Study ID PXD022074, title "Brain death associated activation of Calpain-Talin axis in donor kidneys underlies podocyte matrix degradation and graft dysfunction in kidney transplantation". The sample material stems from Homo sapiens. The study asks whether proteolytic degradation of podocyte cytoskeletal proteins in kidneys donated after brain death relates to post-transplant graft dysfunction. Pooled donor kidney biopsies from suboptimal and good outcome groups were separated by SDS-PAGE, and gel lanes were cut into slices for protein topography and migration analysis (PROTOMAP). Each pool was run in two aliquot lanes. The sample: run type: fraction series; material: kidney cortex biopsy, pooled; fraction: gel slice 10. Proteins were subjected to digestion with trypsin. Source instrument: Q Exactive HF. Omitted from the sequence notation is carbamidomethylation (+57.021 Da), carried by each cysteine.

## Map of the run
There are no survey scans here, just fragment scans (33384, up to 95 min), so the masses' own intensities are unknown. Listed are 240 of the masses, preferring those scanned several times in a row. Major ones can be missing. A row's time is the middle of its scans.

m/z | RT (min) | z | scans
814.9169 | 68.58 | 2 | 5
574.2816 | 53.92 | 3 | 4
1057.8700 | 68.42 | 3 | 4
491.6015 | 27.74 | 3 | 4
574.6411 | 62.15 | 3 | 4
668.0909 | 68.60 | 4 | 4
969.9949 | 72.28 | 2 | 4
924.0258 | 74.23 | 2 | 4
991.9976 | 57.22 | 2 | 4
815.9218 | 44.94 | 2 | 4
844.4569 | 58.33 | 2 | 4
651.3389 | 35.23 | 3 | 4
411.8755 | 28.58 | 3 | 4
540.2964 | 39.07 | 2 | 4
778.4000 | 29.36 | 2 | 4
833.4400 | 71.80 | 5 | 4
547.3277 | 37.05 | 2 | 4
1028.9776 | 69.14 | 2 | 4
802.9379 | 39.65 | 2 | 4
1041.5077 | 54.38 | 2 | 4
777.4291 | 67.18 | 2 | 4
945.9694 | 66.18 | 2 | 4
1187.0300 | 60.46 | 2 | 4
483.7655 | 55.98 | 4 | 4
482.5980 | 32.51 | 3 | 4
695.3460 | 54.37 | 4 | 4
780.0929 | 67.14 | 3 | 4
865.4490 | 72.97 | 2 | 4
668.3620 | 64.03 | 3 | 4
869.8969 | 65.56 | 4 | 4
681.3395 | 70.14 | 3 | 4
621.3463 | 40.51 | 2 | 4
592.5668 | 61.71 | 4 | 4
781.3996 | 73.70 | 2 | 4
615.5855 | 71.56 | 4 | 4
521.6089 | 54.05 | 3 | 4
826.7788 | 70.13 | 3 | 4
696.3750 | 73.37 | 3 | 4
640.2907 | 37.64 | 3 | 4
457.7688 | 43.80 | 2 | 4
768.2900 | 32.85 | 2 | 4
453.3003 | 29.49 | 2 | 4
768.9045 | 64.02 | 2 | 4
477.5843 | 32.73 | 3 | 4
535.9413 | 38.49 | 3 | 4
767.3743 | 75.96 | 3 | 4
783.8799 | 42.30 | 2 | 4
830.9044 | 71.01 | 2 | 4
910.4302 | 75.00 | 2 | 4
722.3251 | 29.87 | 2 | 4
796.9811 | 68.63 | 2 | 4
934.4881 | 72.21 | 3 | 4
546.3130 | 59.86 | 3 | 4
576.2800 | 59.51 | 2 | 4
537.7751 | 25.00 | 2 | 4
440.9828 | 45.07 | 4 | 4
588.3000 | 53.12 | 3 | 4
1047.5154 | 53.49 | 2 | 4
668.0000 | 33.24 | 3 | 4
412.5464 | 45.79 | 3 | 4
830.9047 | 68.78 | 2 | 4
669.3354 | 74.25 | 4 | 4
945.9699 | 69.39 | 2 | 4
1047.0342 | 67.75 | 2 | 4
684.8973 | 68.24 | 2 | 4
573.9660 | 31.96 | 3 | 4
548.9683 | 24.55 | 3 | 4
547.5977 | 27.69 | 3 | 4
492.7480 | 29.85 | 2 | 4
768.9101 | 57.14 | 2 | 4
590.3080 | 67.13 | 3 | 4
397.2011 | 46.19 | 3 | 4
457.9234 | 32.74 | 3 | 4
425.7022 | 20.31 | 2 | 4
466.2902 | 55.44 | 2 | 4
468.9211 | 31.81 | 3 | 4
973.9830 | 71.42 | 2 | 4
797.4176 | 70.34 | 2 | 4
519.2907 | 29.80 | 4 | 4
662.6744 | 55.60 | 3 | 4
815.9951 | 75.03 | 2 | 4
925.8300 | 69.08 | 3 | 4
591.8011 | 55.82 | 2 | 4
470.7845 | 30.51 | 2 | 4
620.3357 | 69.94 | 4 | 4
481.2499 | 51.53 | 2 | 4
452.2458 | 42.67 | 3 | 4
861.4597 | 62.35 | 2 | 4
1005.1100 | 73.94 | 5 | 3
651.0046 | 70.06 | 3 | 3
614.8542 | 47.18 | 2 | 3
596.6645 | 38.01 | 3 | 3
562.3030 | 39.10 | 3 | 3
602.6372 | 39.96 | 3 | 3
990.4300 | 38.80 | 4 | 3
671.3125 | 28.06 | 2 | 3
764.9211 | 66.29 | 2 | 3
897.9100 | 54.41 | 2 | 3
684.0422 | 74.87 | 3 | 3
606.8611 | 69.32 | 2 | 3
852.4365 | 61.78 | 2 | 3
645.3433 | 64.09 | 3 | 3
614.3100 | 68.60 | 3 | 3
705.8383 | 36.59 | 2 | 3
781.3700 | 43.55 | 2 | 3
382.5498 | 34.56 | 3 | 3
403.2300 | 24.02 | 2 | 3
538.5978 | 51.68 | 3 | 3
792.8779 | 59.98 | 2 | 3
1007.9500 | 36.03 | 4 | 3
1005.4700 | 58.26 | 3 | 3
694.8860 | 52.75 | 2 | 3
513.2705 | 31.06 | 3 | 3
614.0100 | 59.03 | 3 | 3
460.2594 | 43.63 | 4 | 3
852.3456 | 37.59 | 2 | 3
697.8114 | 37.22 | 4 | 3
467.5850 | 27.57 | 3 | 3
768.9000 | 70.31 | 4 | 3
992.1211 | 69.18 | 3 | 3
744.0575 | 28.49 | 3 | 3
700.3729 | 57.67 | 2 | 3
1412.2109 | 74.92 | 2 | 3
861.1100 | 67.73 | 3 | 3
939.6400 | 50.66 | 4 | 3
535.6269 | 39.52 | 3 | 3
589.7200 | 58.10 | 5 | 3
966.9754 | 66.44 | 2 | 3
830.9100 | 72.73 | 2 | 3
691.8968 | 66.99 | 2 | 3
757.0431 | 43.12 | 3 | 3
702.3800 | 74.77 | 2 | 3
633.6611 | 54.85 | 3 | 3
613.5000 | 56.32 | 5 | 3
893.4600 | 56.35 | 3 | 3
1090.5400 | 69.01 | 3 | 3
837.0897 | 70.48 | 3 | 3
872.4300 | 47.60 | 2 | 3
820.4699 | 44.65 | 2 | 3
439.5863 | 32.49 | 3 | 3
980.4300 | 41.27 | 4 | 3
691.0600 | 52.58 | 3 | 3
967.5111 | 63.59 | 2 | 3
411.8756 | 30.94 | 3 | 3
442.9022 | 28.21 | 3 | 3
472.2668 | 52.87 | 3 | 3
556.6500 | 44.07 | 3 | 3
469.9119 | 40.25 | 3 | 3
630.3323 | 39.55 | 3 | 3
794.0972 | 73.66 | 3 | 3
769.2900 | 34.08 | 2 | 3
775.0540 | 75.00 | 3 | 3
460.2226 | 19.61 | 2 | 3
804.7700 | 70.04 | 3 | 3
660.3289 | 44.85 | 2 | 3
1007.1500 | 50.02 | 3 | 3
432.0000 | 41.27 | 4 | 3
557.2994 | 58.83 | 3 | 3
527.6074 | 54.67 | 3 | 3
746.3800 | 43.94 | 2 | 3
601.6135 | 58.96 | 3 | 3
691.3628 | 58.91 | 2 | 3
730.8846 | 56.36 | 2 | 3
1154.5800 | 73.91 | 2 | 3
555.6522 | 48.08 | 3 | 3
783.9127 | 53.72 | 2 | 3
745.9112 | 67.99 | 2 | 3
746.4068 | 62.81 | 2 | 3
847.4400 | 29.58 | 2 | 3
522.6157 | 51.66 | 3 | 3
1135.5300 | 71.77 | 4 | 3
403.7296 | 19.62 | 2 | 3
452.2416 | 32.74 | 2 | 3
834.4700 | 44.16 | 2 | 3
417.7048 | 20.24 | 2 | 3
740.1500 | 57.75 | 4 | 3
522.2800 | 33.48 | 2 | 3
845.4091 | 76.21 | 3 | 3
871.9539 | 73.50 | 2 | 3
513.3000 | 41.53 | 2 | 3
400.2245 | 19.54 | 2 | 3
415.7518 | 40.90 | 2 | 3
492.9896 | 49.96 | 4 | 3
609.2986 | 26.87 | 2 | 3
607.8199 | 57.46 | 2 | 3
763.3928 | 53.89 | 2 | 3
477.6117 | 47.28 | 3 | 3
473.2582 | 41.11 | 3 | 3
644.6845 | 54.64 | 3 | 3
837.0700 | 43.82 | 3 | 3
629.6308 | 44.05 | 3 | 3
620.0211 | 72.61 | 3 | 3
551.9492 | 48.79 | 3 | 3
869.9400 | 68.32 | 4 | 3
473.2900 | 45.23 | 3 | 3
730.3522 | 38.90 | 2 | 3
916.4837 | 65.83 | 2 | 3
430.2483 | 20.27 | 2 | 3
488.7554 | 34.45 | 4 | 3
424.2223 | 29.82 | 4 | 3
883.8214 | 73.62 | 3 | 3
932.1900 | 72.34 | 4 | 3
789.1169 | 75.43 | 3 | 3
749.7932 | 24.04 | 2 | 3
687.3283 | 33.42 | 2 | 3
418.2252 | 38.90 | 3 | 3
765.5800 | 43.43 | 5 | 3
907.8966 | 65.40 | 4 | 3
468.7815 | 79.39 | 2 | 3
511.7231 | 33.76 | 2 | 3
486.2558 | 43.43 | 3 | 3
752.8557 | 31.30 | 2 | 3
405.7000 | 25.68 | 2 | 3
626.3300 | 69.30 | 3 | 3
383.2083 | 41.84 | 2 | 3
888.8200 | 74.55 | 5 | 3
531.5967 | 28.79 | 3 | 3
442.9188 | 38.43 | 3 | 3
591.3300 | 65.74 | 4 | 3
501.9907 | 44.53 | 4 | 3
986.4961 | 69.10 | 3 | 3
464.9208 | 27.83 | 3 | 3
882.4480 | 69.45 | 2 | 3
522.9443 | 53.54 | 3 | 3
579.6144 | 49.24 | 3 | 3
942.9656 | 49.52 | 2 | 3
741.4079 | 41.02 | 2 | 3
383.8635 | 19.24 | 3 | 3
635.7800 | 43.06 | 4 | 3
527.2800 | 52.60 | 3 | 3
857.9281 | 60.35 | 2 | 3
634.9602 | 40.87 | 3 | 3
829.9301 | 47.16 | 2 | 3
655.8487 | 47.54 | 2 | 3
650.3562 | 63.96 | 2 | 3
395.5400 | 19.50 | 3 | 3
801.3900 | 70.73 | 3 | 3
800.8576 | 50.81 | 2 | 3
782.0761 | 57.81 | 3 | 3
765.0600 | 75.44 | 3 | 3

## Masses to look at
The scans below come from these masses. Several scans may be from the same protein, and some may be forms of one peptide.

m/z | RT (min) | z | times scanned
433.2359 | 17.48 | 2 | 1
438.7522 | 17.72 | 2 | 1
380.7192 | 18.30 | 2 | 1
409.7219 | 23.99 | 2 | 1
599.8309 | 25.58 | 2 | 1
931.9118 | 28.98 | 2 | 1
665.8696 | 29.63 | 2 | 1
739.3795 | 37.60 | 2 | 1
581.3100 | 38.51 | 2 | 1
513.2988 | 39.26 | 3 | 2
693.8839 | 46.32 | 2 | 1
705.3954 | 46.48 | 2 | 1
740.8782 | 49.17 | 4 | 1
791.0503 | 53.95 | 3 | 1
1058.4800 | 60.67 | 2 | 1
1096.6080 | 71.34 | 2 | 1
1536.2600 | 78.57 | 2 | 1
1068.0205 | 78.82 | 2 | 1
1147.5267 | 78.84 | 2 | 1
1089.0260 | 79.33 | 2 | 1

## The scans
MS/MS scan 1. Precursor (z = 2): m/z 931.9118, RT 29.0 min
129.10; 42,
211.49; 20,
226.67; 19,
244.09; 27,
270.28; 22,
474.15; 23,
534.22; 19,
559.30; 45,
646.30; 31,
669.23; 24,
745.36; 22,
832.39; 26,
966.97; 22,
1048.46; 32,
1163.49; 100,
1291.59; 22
Best hit: SSSYFKDSESADAGGAQR 90%
From: Sorting nexin-9 (SNX9, Q9Y5X1)
Fragment assignments:
244.09  b3-H2O+
559.30  y6+
646.30  y13++
745.36  y8+
832.39  y9+
1048.46  y11+
1163.49  y12+
1291.59  y13+

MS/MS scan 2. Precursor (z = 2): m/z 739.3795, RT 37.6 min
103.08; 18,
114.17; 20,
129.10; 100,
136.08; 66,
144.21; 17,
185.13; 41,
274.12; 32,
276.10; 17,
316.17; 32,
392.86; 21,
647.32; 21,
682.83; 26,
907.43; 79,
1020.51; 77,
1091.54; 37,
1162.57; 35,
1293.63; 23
Best hit: LAMAALQEKESMR 99%
From: TRIO and F-actin-binding protein (TRIOBP, Q9H2D6)
Fragment assignments:
185.13  b2+
274.12  int AMA
316.17  b3+
647.32  y11++
682.83  y12++
907.43  y7+
1020.51  y8+
1091.54  y9+
1162.57  y10+
1293.63  y11+

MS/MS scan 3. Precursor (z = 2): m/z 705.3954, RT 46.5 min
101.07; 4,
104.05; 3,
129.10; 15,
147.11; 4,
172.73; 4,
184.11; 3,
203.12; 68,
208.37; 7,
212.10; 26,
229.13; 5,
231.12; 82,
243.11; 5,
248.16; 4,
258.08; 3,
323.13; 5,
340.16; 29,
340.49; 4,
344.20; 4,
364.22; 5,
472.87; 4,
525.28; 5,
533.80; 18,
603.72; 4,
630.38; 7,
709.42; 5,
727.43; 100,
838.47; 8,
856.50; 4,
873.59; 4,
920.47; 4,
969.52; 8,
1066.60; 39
Best hit: MVIPNQPPLTATK 99%
From: Lipoma-preferred partner (LPP, Q93052)
Fragment assignments:
101.07  immonium Q
104.05  immonium M
129.10  y1-H2O+
147.11  y1+
184.11  int PN-CO
203.12  a2+
212.10  int PN
231.12  b2+
243.11  int NQ
248.16  y2+
340.16  int PNQ
344.20  b3+
364.22  y7++
525.28  y10-NH3++
533.80  y10++
630.38  y6+
709.42  y7-H2O+
727.43  y7+
838.47  y8-NH3+
969.52  y9+
1066.60  y10+

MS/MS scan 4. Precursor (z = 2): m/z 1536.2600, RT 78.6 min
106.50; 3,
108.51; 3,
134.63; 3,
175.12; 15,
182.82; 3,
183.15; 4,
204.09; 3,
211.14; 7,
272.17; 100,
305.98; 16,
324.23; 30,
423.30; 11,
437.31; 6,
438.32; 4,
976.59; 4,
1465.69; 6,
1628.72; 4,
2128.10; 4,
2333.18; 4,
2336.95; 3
Best hit: IPIIVGDYGPMWVYPTSTFDCVVADPR isolated at M+3 60%; alternatively anything else 40%
From: Sorting nexin-9 (SNX9, Q9Y5X1), if the peptide is right
Fragment assignments:
175.12  y1+
183.15  a2+
211.14  b2+
272.17  y2+
324.23  b3+
423.30  int PIIV
437.31  b4+

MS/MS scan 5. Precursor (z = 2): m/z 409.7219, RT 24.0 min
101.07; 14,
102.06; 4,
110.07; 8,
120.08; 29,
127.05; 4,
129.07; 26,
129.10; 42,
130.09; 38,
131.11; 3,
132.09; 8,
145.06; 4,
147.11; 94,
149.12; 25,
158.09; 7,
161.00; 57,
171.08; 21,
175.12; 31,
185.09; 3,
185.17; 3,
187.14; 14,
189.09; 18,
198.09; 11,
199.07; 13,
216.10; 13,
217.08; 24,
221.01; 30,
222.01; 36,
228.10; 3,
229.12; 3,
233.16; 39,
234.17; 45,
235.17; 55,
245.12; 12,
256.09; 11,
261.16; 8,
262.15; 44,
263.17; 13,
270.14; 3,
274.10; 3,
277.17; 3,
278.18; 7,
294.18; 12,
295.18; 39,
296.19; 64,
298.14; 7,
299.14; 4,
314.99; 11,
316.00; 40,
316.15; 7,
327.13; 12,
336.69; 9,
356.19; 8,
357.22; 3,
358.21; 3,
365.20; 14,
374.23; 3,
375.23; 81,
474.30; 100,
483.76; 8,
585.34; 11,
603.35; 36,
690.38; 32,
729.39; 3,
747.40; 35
Best hit: AGSEVISR 99%
From: TRIO and F-actin-binding protein (TRIOBP, Q9H2D6)
Fragment assignments:
101.07  a2+
102.06  immonium E
129.07  b2+
158.09  y1-NH3+
175.12  y1+
198.09  b3-H2O+
216.10  b3+
245.12  y2-NH3+
256.09  int GSE-H2O
262.15  y2+
274.10  int GSE
298.14  int SEV-H2O
316.15  int SEV
327.13  b4-H2O+
336.69  y6-H2O++
357.22  y3-H2O+
358.21  y3-NH3+
365.20  y7-H2O++
375.23  y3+
474.30  y4+
585.34  y5-H2O+
603.35  y5+
690.38  y6+
729.39  y7-H2O+
747.40  y7+

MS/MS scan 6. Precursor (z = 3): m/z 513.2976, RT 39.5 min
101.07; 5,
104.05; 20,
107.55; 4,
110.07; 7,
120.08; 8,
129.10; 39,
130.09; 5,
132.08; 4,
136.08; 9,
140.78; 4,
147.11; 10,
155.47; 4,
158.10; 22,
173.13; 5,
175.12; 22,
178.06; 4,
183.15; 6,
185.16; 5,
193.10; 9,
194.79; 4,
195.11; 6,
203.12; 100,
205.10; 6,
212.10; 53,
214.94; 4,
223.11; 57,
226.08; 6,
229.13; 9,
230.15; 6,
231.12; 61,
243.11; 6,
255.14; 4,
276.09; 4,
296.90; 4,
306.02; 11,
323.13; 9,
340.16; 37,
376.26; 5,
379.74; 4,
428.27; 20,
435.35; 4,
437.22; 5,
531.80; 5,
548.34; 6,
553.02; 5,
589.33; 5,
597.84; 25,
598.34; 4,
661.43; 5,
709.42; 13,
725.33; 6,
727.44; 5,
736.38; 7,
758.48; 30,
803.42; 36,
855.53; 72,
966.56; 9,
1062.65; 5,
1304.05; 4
Compared with scan 3, this peptide measures about 128.09 Da heavier. Recurring here: scan 3's b2+ and y1+. Moved by the same mass, divided by the ion's charge: that scan's y2+ to 376.26 (y3+ here), y6+ to 758.48 (y7+ here), y7+ to 855.53 (y8+ here), y7++ to 428.27 (y8++ here), y10++ to 597.84 (y11++ here).
Best hit: MVIPNQPPLTATKK 99%
From: Lipoma-preferred partner (LPP, Q93052)
Fragment assignments:
101.07  immonium Q
104.05  immonium M
129.10  y1-H2O+
130.09  y1-NH3+
147.11  y1+
195.11  int PP
203.12  a2+
212.10  int PN
230.15  int TK
231.12  b2+
243.11  int NQ
340.16  int PNQ
376.26  y3+
379.74  y7++
428.27  y8++
437.22  int PNQP
548.34  y5+
589.33  y11-NH3++
597.84  y11++
661.43  y6+
758.48  y7+
855.53  y8+
966.56  y9-NH3+

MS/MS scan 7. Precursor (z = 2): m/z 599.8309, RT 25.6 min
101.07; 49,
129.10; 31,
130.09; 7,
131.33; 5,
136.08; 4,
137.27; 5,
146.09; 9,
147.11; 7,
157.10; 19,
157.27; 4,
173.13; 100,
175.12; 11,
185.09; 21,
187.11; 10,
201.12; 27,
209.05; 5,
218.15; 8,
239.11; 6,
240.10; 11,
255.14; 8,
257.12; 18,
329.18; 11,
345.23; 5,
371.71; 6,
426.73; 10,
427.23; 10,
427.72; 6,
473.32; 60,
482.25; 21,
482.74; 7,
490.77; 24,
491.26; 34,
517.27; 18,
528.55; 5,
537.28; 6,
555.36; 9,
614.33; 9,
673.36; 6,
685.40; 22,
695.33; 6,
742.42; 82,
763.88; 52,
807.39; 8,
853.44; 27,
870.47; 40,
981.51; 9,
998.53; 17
Best hit: SLQQGPDGLRK 99%
From: TRIO and F-actin-binding protein (TRIOBP, Q9H2D6)
Fragment assignments:
101.07  immonium Q
129.10  y1-H2O+
130.09  y1-NH3+
147.11  y1+
173.13  a2+
201.12  b2+
257.12  int QQ
329.18  b3+
371.71  y7++
427.23  y8-NH3++
473.32  y4+
490.77  y9-H2O++
491.26  y9-NH3++
685.40  y6+
742.42  y7+
870.47  y8+
981.51  y9-NH3+
998.53  y9+

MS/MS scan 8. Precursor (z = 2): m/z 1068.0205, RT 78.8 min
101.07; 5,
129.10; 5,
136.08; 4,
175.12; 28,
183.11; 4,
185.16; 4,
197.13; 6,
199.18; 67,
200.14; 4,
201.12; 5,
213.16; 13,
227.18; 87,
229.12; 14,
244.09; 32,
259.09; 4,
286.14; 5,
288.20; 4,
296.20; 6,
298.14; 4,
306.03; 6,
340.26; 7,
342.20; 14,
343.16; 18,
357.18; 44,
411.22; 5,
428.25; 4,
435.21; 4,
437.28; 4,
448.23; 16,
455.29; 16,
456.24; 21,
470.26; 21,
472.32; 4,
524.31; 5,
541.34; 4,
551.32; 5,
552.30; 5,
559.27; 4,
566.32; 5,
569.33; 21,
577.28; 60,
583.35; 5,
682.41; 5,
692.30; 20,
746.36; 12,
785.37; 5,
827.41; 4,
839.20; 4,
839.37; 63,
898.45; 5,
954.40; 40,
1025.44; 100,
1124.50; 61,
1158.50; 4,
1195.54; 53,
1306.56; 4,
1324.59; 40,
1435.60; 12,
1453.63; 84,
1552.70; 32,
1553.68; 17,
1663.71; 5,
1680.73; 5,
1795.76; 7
Best hit: ILLDQVEEAVADFDECIR 99%
From: Mitochondrial import receptor subunit TOM70 (TOMM70, O94826)
Fragment assignments:
101.07  immonium Q
175.12  y1+
199.18  a2+
201.12  int LD-CO
227.18  b2+
229.12  int LD
244.09  int DQ
259.09  int EE
286.14  int VAD
288.20  y2+
340.26  b3+
342.20  int LLD
343.16  int DQV
357.18  int LDQ
437.28  b4-H2O+
448.23  y3+
455.29  b4+
470.26  int LLDQ
559.27  y4-H2O+
566.32  b5-NH3+
577.28  y4+
583.35  b5+
682.41  b6+
692.30  y5+
839.37  y6+
954.40  y7+
1025.44  y8+
1124.50  y9+
1195.54  y10+
1324.59  y11+
1453.63  y12+
1552.70  y13+

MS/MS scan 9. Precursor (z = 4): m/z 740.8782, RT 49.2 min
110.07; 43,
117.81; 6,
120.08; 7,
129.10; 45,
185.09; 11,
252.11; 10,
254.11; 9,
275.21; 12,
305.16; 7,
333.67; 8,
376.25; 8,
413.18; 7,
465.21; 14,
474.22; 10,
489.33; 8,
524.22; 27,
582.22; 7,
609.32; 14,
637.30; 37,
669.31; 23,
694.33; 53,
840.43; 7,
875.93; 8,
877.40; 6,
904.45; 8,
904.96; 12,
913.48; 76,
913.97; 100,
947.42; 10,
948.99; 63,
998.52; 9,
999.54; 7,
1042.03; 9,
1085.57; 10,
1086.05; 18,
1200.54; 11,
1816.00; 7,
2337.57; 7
Best hit: GGHSGQLGPSSVAPSFRPEDELEHLTKK 90%
From: Lipoma-preferred partner (LPP, Q93052)
Fragment assignments:
110.07  immonium H
120.08  immonium F
129.10  y1-H2O+
185.09  int PS
252.11  b3+
275.21  y2+
376.25  y3+
474.22  b11-H2O++
489.33  y4+
524.22  b6+
609.32  y15+++
637.30  b7+
694.33  b8+
904.96  y15-NH3++
913.48  y15++
913.97  y15++ 13C
947.42  b11-H2O+
948.99  y16++
998.52  y17++
1042.03  y18++
1085.57  y19++

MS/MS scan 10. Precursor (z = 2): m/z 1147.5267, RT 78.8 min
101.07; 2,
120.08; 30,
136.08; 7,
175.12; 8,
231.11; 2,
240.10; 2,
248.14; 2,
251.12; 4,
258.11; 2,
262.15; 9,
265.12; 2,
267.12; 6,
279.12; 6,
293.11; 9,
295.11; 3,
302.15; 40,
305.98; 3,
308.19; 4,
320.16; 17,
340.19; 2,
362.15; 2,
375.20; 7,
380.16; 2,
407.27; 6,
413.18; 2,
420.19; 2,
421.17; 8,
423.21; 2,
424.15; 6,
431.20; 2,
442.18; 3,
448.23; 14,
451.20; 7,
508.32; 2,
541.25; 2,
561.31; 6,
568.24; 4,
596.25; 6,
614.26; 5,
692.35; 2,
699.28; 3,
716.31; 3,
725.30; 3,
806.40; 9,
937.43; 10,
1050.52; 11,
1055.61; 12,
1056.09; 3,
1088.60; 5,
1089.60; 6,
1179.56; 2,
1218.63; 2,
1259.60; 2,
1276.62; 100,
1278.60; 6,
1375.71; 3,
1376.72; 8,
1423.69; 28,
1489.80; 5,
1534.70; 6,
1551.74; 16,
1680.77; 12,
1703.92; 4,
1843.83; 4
Best hit: ATFMYEQFPELMNMLWSR 99%
From: Clathrin interactor 1 (CLINT1, Q14677)
Fragment assignments:
101.07  immonium Q
120.08  immonium F
136.08  immonium Y
175.12  y1+
240.10  int EQ-H2O
251.12  int FM-CO
258.11  int EQ
262.15  y2+
265.12  int YE-CO
267.12  int MY-CO
279.12  int FM
293.11  int YE
295.11  int MY
302.15  b3-H2O+
320.16  b3+
340.19  int PEL
362.15  int TFM-H2O
380.16  int TFM
421.17  int YEQ
423.21  a4+
424.15  int MYE
431.20  y3-NH3+
442.18  int FMY
448.23  y3+
451.20  b4+
561.31  y4+
568.24  int YEQF
596.25  b5-H2O+
614.26  b5+
692.35  y5+
716.31  int PELMNM
725.30  b6-H2O+
806.40  y6+
937.43  y7+
1050.52  y8+
1179.56  y9+
1259.60  y10-NH3+
1276.62  y10+
1423.69  y11+
1534.70  y12-NH3+
1551.74  y12+
1680.77  y13+
1843.83  y14+

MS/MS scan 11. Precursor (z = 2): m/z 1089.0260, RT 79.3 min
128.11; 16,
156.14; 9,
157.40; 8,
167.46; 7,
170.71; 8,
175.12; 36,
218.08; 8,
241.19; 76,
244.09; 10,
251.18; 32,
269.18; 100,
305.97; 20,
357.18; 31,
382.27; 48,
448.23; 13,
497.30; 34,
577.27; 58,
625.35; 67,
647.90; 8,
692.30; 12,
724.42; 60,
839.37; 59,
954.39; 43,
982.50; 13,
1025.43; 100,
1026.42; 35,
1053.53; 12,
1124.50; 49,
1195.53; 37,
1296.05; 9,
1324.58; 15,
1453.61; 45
Against scan 8, this peptide measures about 42.01 Da heavier. Shared peaks include scan 8's y5+, y6+, y7+, y8+, y9+, y10+, y11+ and y12+. Shifted by that mass: that scan's b2+ to 269.18, b3+ to 382.27, b4+ to 497.30, b5+ to 625.35, b6+ to 724.42.
Best hit: [Acetyl]-ILLDQVEEAVADFDECIR 90%
From: Mitochondrial import receptor subunit TOM70 (TOMM70, O94826)
Fragment assignments:
128.11  a1+
175.12  y1+
241.19  a2+
244.09  int DQ
251.18  b2-H2O+
269.18  b2+
357.18  int LDQ
382.27  b3+
448.23  y3+
497.30  b4+
577.27  y4+
625.35  b5+
692.30  y5+
724.42  b6+
839.37  y6+
954.39  y7+
982.50  b8+
1025.43  y8+
1053.53  b9+
1124.50  y9+
1195.53  y10+
1324.58  y11+
1453.61  y12+

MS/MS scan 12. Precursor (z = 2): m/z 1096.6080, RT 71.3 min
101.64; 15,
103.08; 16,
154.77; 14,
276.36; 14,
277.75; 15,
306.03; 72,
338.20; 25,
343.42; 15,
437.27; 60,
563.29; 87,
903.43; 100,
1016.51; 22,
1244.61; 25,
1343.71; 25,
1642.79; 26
Best hit: [Gln->pyro-Glu]-QLIVLGNKVDLLPQDAPGYR 90%
From: Nitric oxide-associated protein 1 (NOA1, Q8NC60)
Fragment assignments:
338.20  b3+
437.27  b4+
563.29  y5+
903.43  y8+
1016.51  y9+
1244.61  y11+

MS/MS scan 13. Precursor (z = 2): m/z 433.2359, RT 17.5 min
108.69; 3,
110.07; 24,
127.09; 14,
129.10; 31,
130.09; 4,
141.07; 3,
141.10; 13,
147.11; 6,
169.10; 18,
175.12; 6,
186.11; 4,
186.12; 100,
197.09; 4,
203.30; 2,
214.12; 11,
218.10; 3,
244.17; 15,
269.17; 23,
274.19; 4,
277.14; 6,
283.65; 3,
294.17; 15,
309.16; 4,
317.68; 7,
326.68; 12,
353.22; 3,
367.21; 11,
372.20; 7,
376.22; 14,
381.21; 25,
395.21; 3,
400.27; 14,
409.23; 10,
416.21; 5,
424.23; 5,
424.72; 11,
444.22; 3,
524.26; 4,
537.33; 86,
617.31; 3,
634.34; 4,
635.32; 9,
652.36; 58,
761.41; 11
Best hit: NVDHRPK 99%
From: Guanine nucleotide-binding protein-like 3-like protein (GNL3L, Q9NVN8)
Fragment assignments:
110.07  immonium H
129.10  y1-H2O+
130.09  y1-NH3+
147.11  y1+
186.12  a2+
197.09  b2-NH3+
214.12  b2+
244.17  y2+
269.17  y4++
294.17  int HR
317.68  y5-H2O++
326.68  y5++
367.21  y6-H2O++
376.22  y6++
400.27  y3+
424.23  p-H2O++
424.72  p-NH3++
537.33  y4+
634.34  y5-H2O+
635.32  y5-NH3+
652.36  y5+

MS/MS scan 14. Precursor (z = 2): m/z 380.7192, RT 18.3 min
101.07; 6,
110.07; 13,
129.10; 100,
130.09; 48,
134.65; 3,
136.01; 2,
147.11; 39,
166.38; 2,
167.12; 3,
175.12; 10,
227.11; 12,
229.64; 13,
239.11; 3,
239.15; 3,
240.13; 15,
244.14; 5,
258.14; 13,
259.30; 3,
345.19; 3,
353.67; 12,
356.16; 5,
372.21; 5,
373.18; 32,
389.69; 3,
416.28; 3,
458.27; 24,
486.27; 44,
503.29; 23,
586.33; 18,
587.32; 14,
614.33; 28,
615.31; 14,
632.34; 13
Best hit: KEAVSAR 80%; alternatively anything else 20%
From: Cingulin-like protein 1 (CGNL1, Q0VF96) (or a close relative), if the peptide is right
Fragment assignments:
175.12  y1+
240.13  b2-H2O+
258.14  b2+
372.21  p-NH3++
486.27  y5-NH3+
503.29  y5+
586.33  b6+
614.33  y6-H2O+
615.31  y6-NH3+
632.34  y6+

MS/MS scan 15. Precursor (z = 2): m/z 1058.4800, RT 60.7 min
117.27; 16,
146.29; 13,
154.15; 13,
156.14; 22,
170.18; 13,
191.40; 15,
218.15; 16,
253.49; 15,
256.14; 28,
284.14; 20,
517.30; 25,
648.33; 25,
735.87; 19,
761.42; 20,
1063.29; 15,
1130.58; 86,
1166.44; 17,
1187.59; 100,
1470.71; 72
Best hit: EATNDDPWGPSGQLMGEIAK 90%
From: Clathrin interactor 1 (CLINT1, Q14677)
Fragment assignments:
218.15  y2+
256.14  int PW-CO
284.14  int PW
517.30  y5+
648.33  y6+
735.87  y14++
761.42  y7+
1130.58  y11+
1187.59  y12+
1470.71  y14+

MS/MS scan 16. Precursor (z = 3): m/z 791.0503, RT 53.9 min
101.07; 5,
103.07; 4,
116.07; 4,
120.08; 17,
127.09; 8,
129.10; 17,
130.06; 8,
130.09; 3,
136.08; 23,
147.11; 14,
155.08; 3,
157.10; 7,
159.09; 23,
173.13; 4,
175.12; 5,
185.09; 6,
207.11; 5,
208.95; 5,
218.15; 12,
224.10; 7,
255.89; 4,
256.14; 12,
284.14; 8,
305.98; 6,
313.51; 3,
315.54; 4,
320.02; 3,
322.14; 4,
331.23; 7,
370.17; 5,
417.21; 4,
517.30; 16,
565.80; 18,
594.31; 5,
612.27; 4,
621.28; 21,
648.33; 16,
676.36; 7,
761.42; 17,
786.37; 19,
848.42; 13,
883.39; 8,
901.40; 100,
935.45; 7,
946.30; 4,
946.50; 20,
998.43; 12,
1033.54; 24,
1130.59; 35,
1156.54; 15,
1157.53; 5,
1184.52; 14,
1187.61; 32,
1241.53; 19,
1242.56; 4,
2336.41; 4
Compared with scan 15, this peptide measures about 255.18 Da heavier. Recurring here: scan 15's y2+, y5+, y6+, y7+, y11+ and y12+.
Best hit: VREATNDDPWGPSGQLMGEIAK 99%
From: Clathrin interactor 1 (CLINT1, Q14677)
Fragment assignments:
101.07  immonium Q
120.08  b2-NH3++
127.09  int GP-CO
129.10  y1-H2O+
130.09  y1-NH3+
147.11  y1+
155.08  int GP
157.10  int PS-CO
159.09  immonium W
185.09  int PS
218.15  y2+
256.14  int PW-CO
284.14  int PW
331.23  y3+
370.17  int PSGQ
517.30  y5+
565.80  y11++
594.31  y12++
612.27  b11-H2O++
621.28  b11++
648.33  y6+
761.42  y7+
786.37  b7+
883.39  b8-H2O+
901.40  b8+
946.50  y9+
1033.54  y10+
1130.59  y11+
1156.54  a10+
1184.52  b10+
1187.61  y12+
1241.53  b11+

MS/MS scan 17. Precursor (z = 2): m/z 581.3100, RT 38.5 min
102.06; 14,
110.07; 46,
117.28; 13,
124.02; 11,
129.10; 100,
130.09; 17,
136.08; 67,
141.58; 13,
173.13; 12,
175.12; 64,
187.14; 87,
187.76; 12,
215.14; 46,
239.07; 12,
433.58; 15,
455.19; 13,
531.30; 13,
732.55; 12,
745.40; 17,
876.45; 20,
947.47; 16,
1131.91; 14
Best hit: TLAMDVMKPR 99%
From: H(+)/Cl(-) exchange transporter 5 (CLCN5, P51795)
Fragment assignments:
175.12  y1+
187.14  a2+
215.14  b2+
531.30  y4+
745.40  y6+
876.45  y7+
947.47  y8+

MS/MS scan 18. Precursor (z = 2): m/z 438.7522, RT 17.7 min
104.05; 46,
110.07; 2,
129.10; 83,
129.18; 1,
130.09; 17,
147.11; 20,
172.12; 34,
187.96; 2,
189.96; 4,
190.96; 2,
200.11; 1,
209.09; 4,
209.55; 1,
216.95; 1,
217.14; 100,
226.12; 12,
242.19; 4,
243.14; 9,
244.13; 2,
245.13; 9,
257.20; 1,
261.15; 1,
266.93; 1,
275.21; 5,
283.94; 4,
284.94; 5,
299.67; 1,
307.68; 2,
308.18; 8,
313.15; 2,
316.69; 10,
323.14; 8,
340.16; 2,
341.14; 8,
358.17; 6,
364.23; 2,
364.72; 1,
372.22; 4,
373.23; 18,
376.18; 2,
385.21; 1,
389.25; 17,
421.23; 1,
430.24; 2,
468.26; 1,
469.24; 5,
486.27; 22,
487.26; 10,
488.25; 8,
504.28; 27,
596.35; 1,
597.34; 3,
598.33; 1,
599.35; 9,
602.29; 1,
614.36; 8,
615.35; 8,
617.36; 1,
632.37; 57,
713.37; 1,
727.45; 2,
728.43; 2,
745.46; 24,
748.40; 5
Best hit: MLKDNKK 99%
From: Clathrin interactor 1 (CLINT1, Q14677) (or a close relative)
Fragment assignments:
104.05  immonium M
129.10  y1-H2O+
130.09  y1-NH3+
147.11  y1+
217.14  a2+
242.19  int LK
243.14  int NK
244.13  y4-NH3++
245.13  b2+
257.20  y2-H2O+
275.21  y2+
307.68  y5-H2O++
308.18  y5-NH3++
316.69  y5++
358.17  int KDN
364.23  y6-H2O++
364.72  y6-NH3++
372.22  y3-NH3+
373.23  b3+
389.25  y3+
430.24  p-NH3++
486.27  y4-H2O+
488.25  b4+
504.28  y4+
614.36  y5-H2O+
615.35  y5-NH3+
632.37  y5+
713.37  b6-NH3+
727.45  y6-H2O+
728.43  y6-NH3+
745.46  y6+

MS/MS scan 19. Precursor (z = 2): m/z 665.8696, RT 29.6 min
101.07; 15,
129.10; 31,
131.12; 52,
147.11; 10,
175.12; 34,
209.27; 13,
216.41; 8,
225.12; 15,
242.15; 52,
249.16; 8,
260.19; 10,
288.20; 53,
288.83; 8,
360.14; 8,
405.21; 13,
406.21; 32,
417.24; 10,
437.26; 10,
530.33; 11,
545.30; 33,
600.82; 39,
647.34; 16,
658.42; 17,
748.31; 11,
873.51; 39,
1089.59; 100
Best hit: LQSESQKLEIR 99%
From: Conserved oligomeric Golgi complex subunit 6 (COG6, Q9Y2V7)
Fragment assignments:
101.07  immonium Q
175.12  y1+
225.12  b2-NH3+
242.15  b2+
288.20  y2+
417.24  y3+
437.26  y7++
530.33  y4+
545.30  y9++
600.82  y10-NH3++
658.42  y5+
873.51  y7+
1089.59  y9+

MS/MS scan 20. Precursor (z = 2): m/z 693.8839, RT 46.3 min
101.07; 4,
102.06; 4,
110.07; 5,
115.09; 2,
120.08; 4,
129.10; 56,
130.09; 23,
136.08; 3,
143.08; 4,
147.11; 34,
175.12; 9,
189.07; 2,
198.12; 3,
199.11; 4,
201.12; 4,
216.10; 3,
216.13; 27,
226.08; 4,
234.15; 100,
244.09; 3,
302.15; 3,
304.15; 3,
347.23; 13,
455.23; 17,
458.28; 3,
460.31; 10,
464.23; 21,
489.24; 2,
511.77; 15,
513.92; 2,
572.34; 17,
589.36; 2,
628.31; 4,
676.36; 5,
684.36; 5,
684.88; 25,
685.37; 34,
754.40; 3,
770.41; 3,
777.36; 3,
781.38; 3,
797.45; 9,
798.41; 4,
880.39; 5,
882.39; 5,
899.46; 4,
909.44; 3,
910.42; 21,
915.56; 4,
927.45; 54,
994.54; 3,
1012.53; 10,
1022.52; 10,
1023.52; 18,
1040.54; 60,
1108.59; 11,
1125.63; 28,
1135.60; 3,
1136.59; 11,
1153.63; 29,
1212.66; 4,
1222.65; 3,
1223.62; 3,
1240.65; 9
Best hit: QDLDRGLELISK 99%
From: Mitochondrial import receptor subunit TOM70 (TOMM70, O94826)
Fragment assignments:
101.07  a1+
102.06  immonium E
129.10  y1-H2O+
130.09  y1-NH3+
147.11  y1+
201.12  int IS
216.10  a2+
216.13  y2-H2O+
226.08  b2-H2O+
234.15  y2+
244.09  b2+
347.23  y3+
455.23  b8-H2O++
458.28  y8++
460.31  y4+
464.23  b8++
511.77  b9-H2O++
572.34  y10++
589.36  y5+
628.31  b5+
684.88  p-H2O++
685.37  p-NH3++
770.41  a7+
781.38  b7-NH3+
798.41  b7+
899.46  a8+
909.44  b8-H2O+
910.42  b8-NH3+
915.56  y8+
927.45  b8+
1022.52  b9-H2O+
1023.52  b9-NH3+
1040.54  b9+
1125.63  a10+
1135.60  b10-H2O+
1136.59  b10-NH3+
1153.63  b10+
1212.66  a11+
1222.65  b11-H2O+
1223.62  b11-NH3+
1240.65  b11+

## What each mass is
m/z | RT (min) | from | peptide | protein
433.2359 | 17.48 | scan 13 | NVDHRPK | GNL3L
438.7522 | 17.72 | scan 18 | MLKDNKK | CLINT1 (or a close relative)
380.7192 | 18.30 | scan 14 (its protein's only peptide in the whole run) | KEAVSAR (uncertain) | CGNL1 (or a close relative), if the peptide is right (rests on one peptide)
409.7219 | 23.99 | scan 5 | AGSEVISR | TRIOBP
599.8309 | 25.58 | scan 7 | SLQQGPDGLRK | TRIOBP
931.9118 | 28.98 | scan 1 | SSSYFKDSESADAGGAQR | SNX9
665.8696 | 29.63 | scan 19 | LQSESQKLEIR | COG6
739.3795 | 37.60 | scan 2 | LAMAALQEKESMR | TRIOBP
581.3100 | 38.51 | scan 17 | TLAMDVMKPR | CLCN5
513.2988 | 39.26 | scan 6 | MVIPNQPPLTATKK | LPP
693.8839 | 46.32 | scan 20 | QDLDRGLELISK | TOMM70
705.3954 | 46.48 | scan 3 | MVIPNQPPLTATK | LPP
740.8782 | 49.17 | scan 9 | GGHSGQLGPSSVAPSFRPEDELEHLTKK | LPP
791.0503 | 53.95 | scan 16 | VREATNDDPWGPSGQLMGEIAK | CLINT1
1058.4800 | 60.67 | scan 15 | EATNDDPWGPSGQLMGEIAK | CLINT1
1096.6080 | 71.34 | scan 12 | [Gln->pyro-Glu]-QLIVLGNKVDLLPQDAPGYR | NOA1
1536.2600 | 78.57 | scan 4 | IPIIVGDYGPMWVYPTSTFDCVVADPR isolated at M+3 (uncertain) | SNX9, if the peptide is right
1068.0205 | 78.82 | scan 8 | ILLDQVEEAVADFDECIR | TOMM70
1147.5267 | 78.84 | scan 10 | ATFMYEQFPELMNMLWSR | CLINT1
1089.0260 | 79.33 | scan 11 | [Acetyl]-ILLDQVEEAVADFDECIR | TOMM70

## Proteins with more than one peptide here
- Scans 2, 5 and 7: 3 peptides of TRIO and F-actin-binding protein (TRIOBP, Q9H2D6). These scans cover residues 1923-1930, 2179-2189 and 2348-2360 of its 2365 residues.
- Scans 3, 6 and 9: 3 peptides of Lipoma-preferred partner (LPP, Q93052). These scans cover residues 164-177 and 372-399 of its 612 residues.
- Scans 8, 11 and 20: 2 peptides of Mitochondrial import receptor subunit TOM70 (TOMM70, O94826). These scans cover residues 412-429 and 525-536 of its 608 residues.
- Scans 10, 15, 16 and 18: 4 peptides of Clathrin interactor 1 (CLINT1, Q14677). These scans cover residues 28-74 of its 625 residues. 1 of the peptides could also come from a close relative.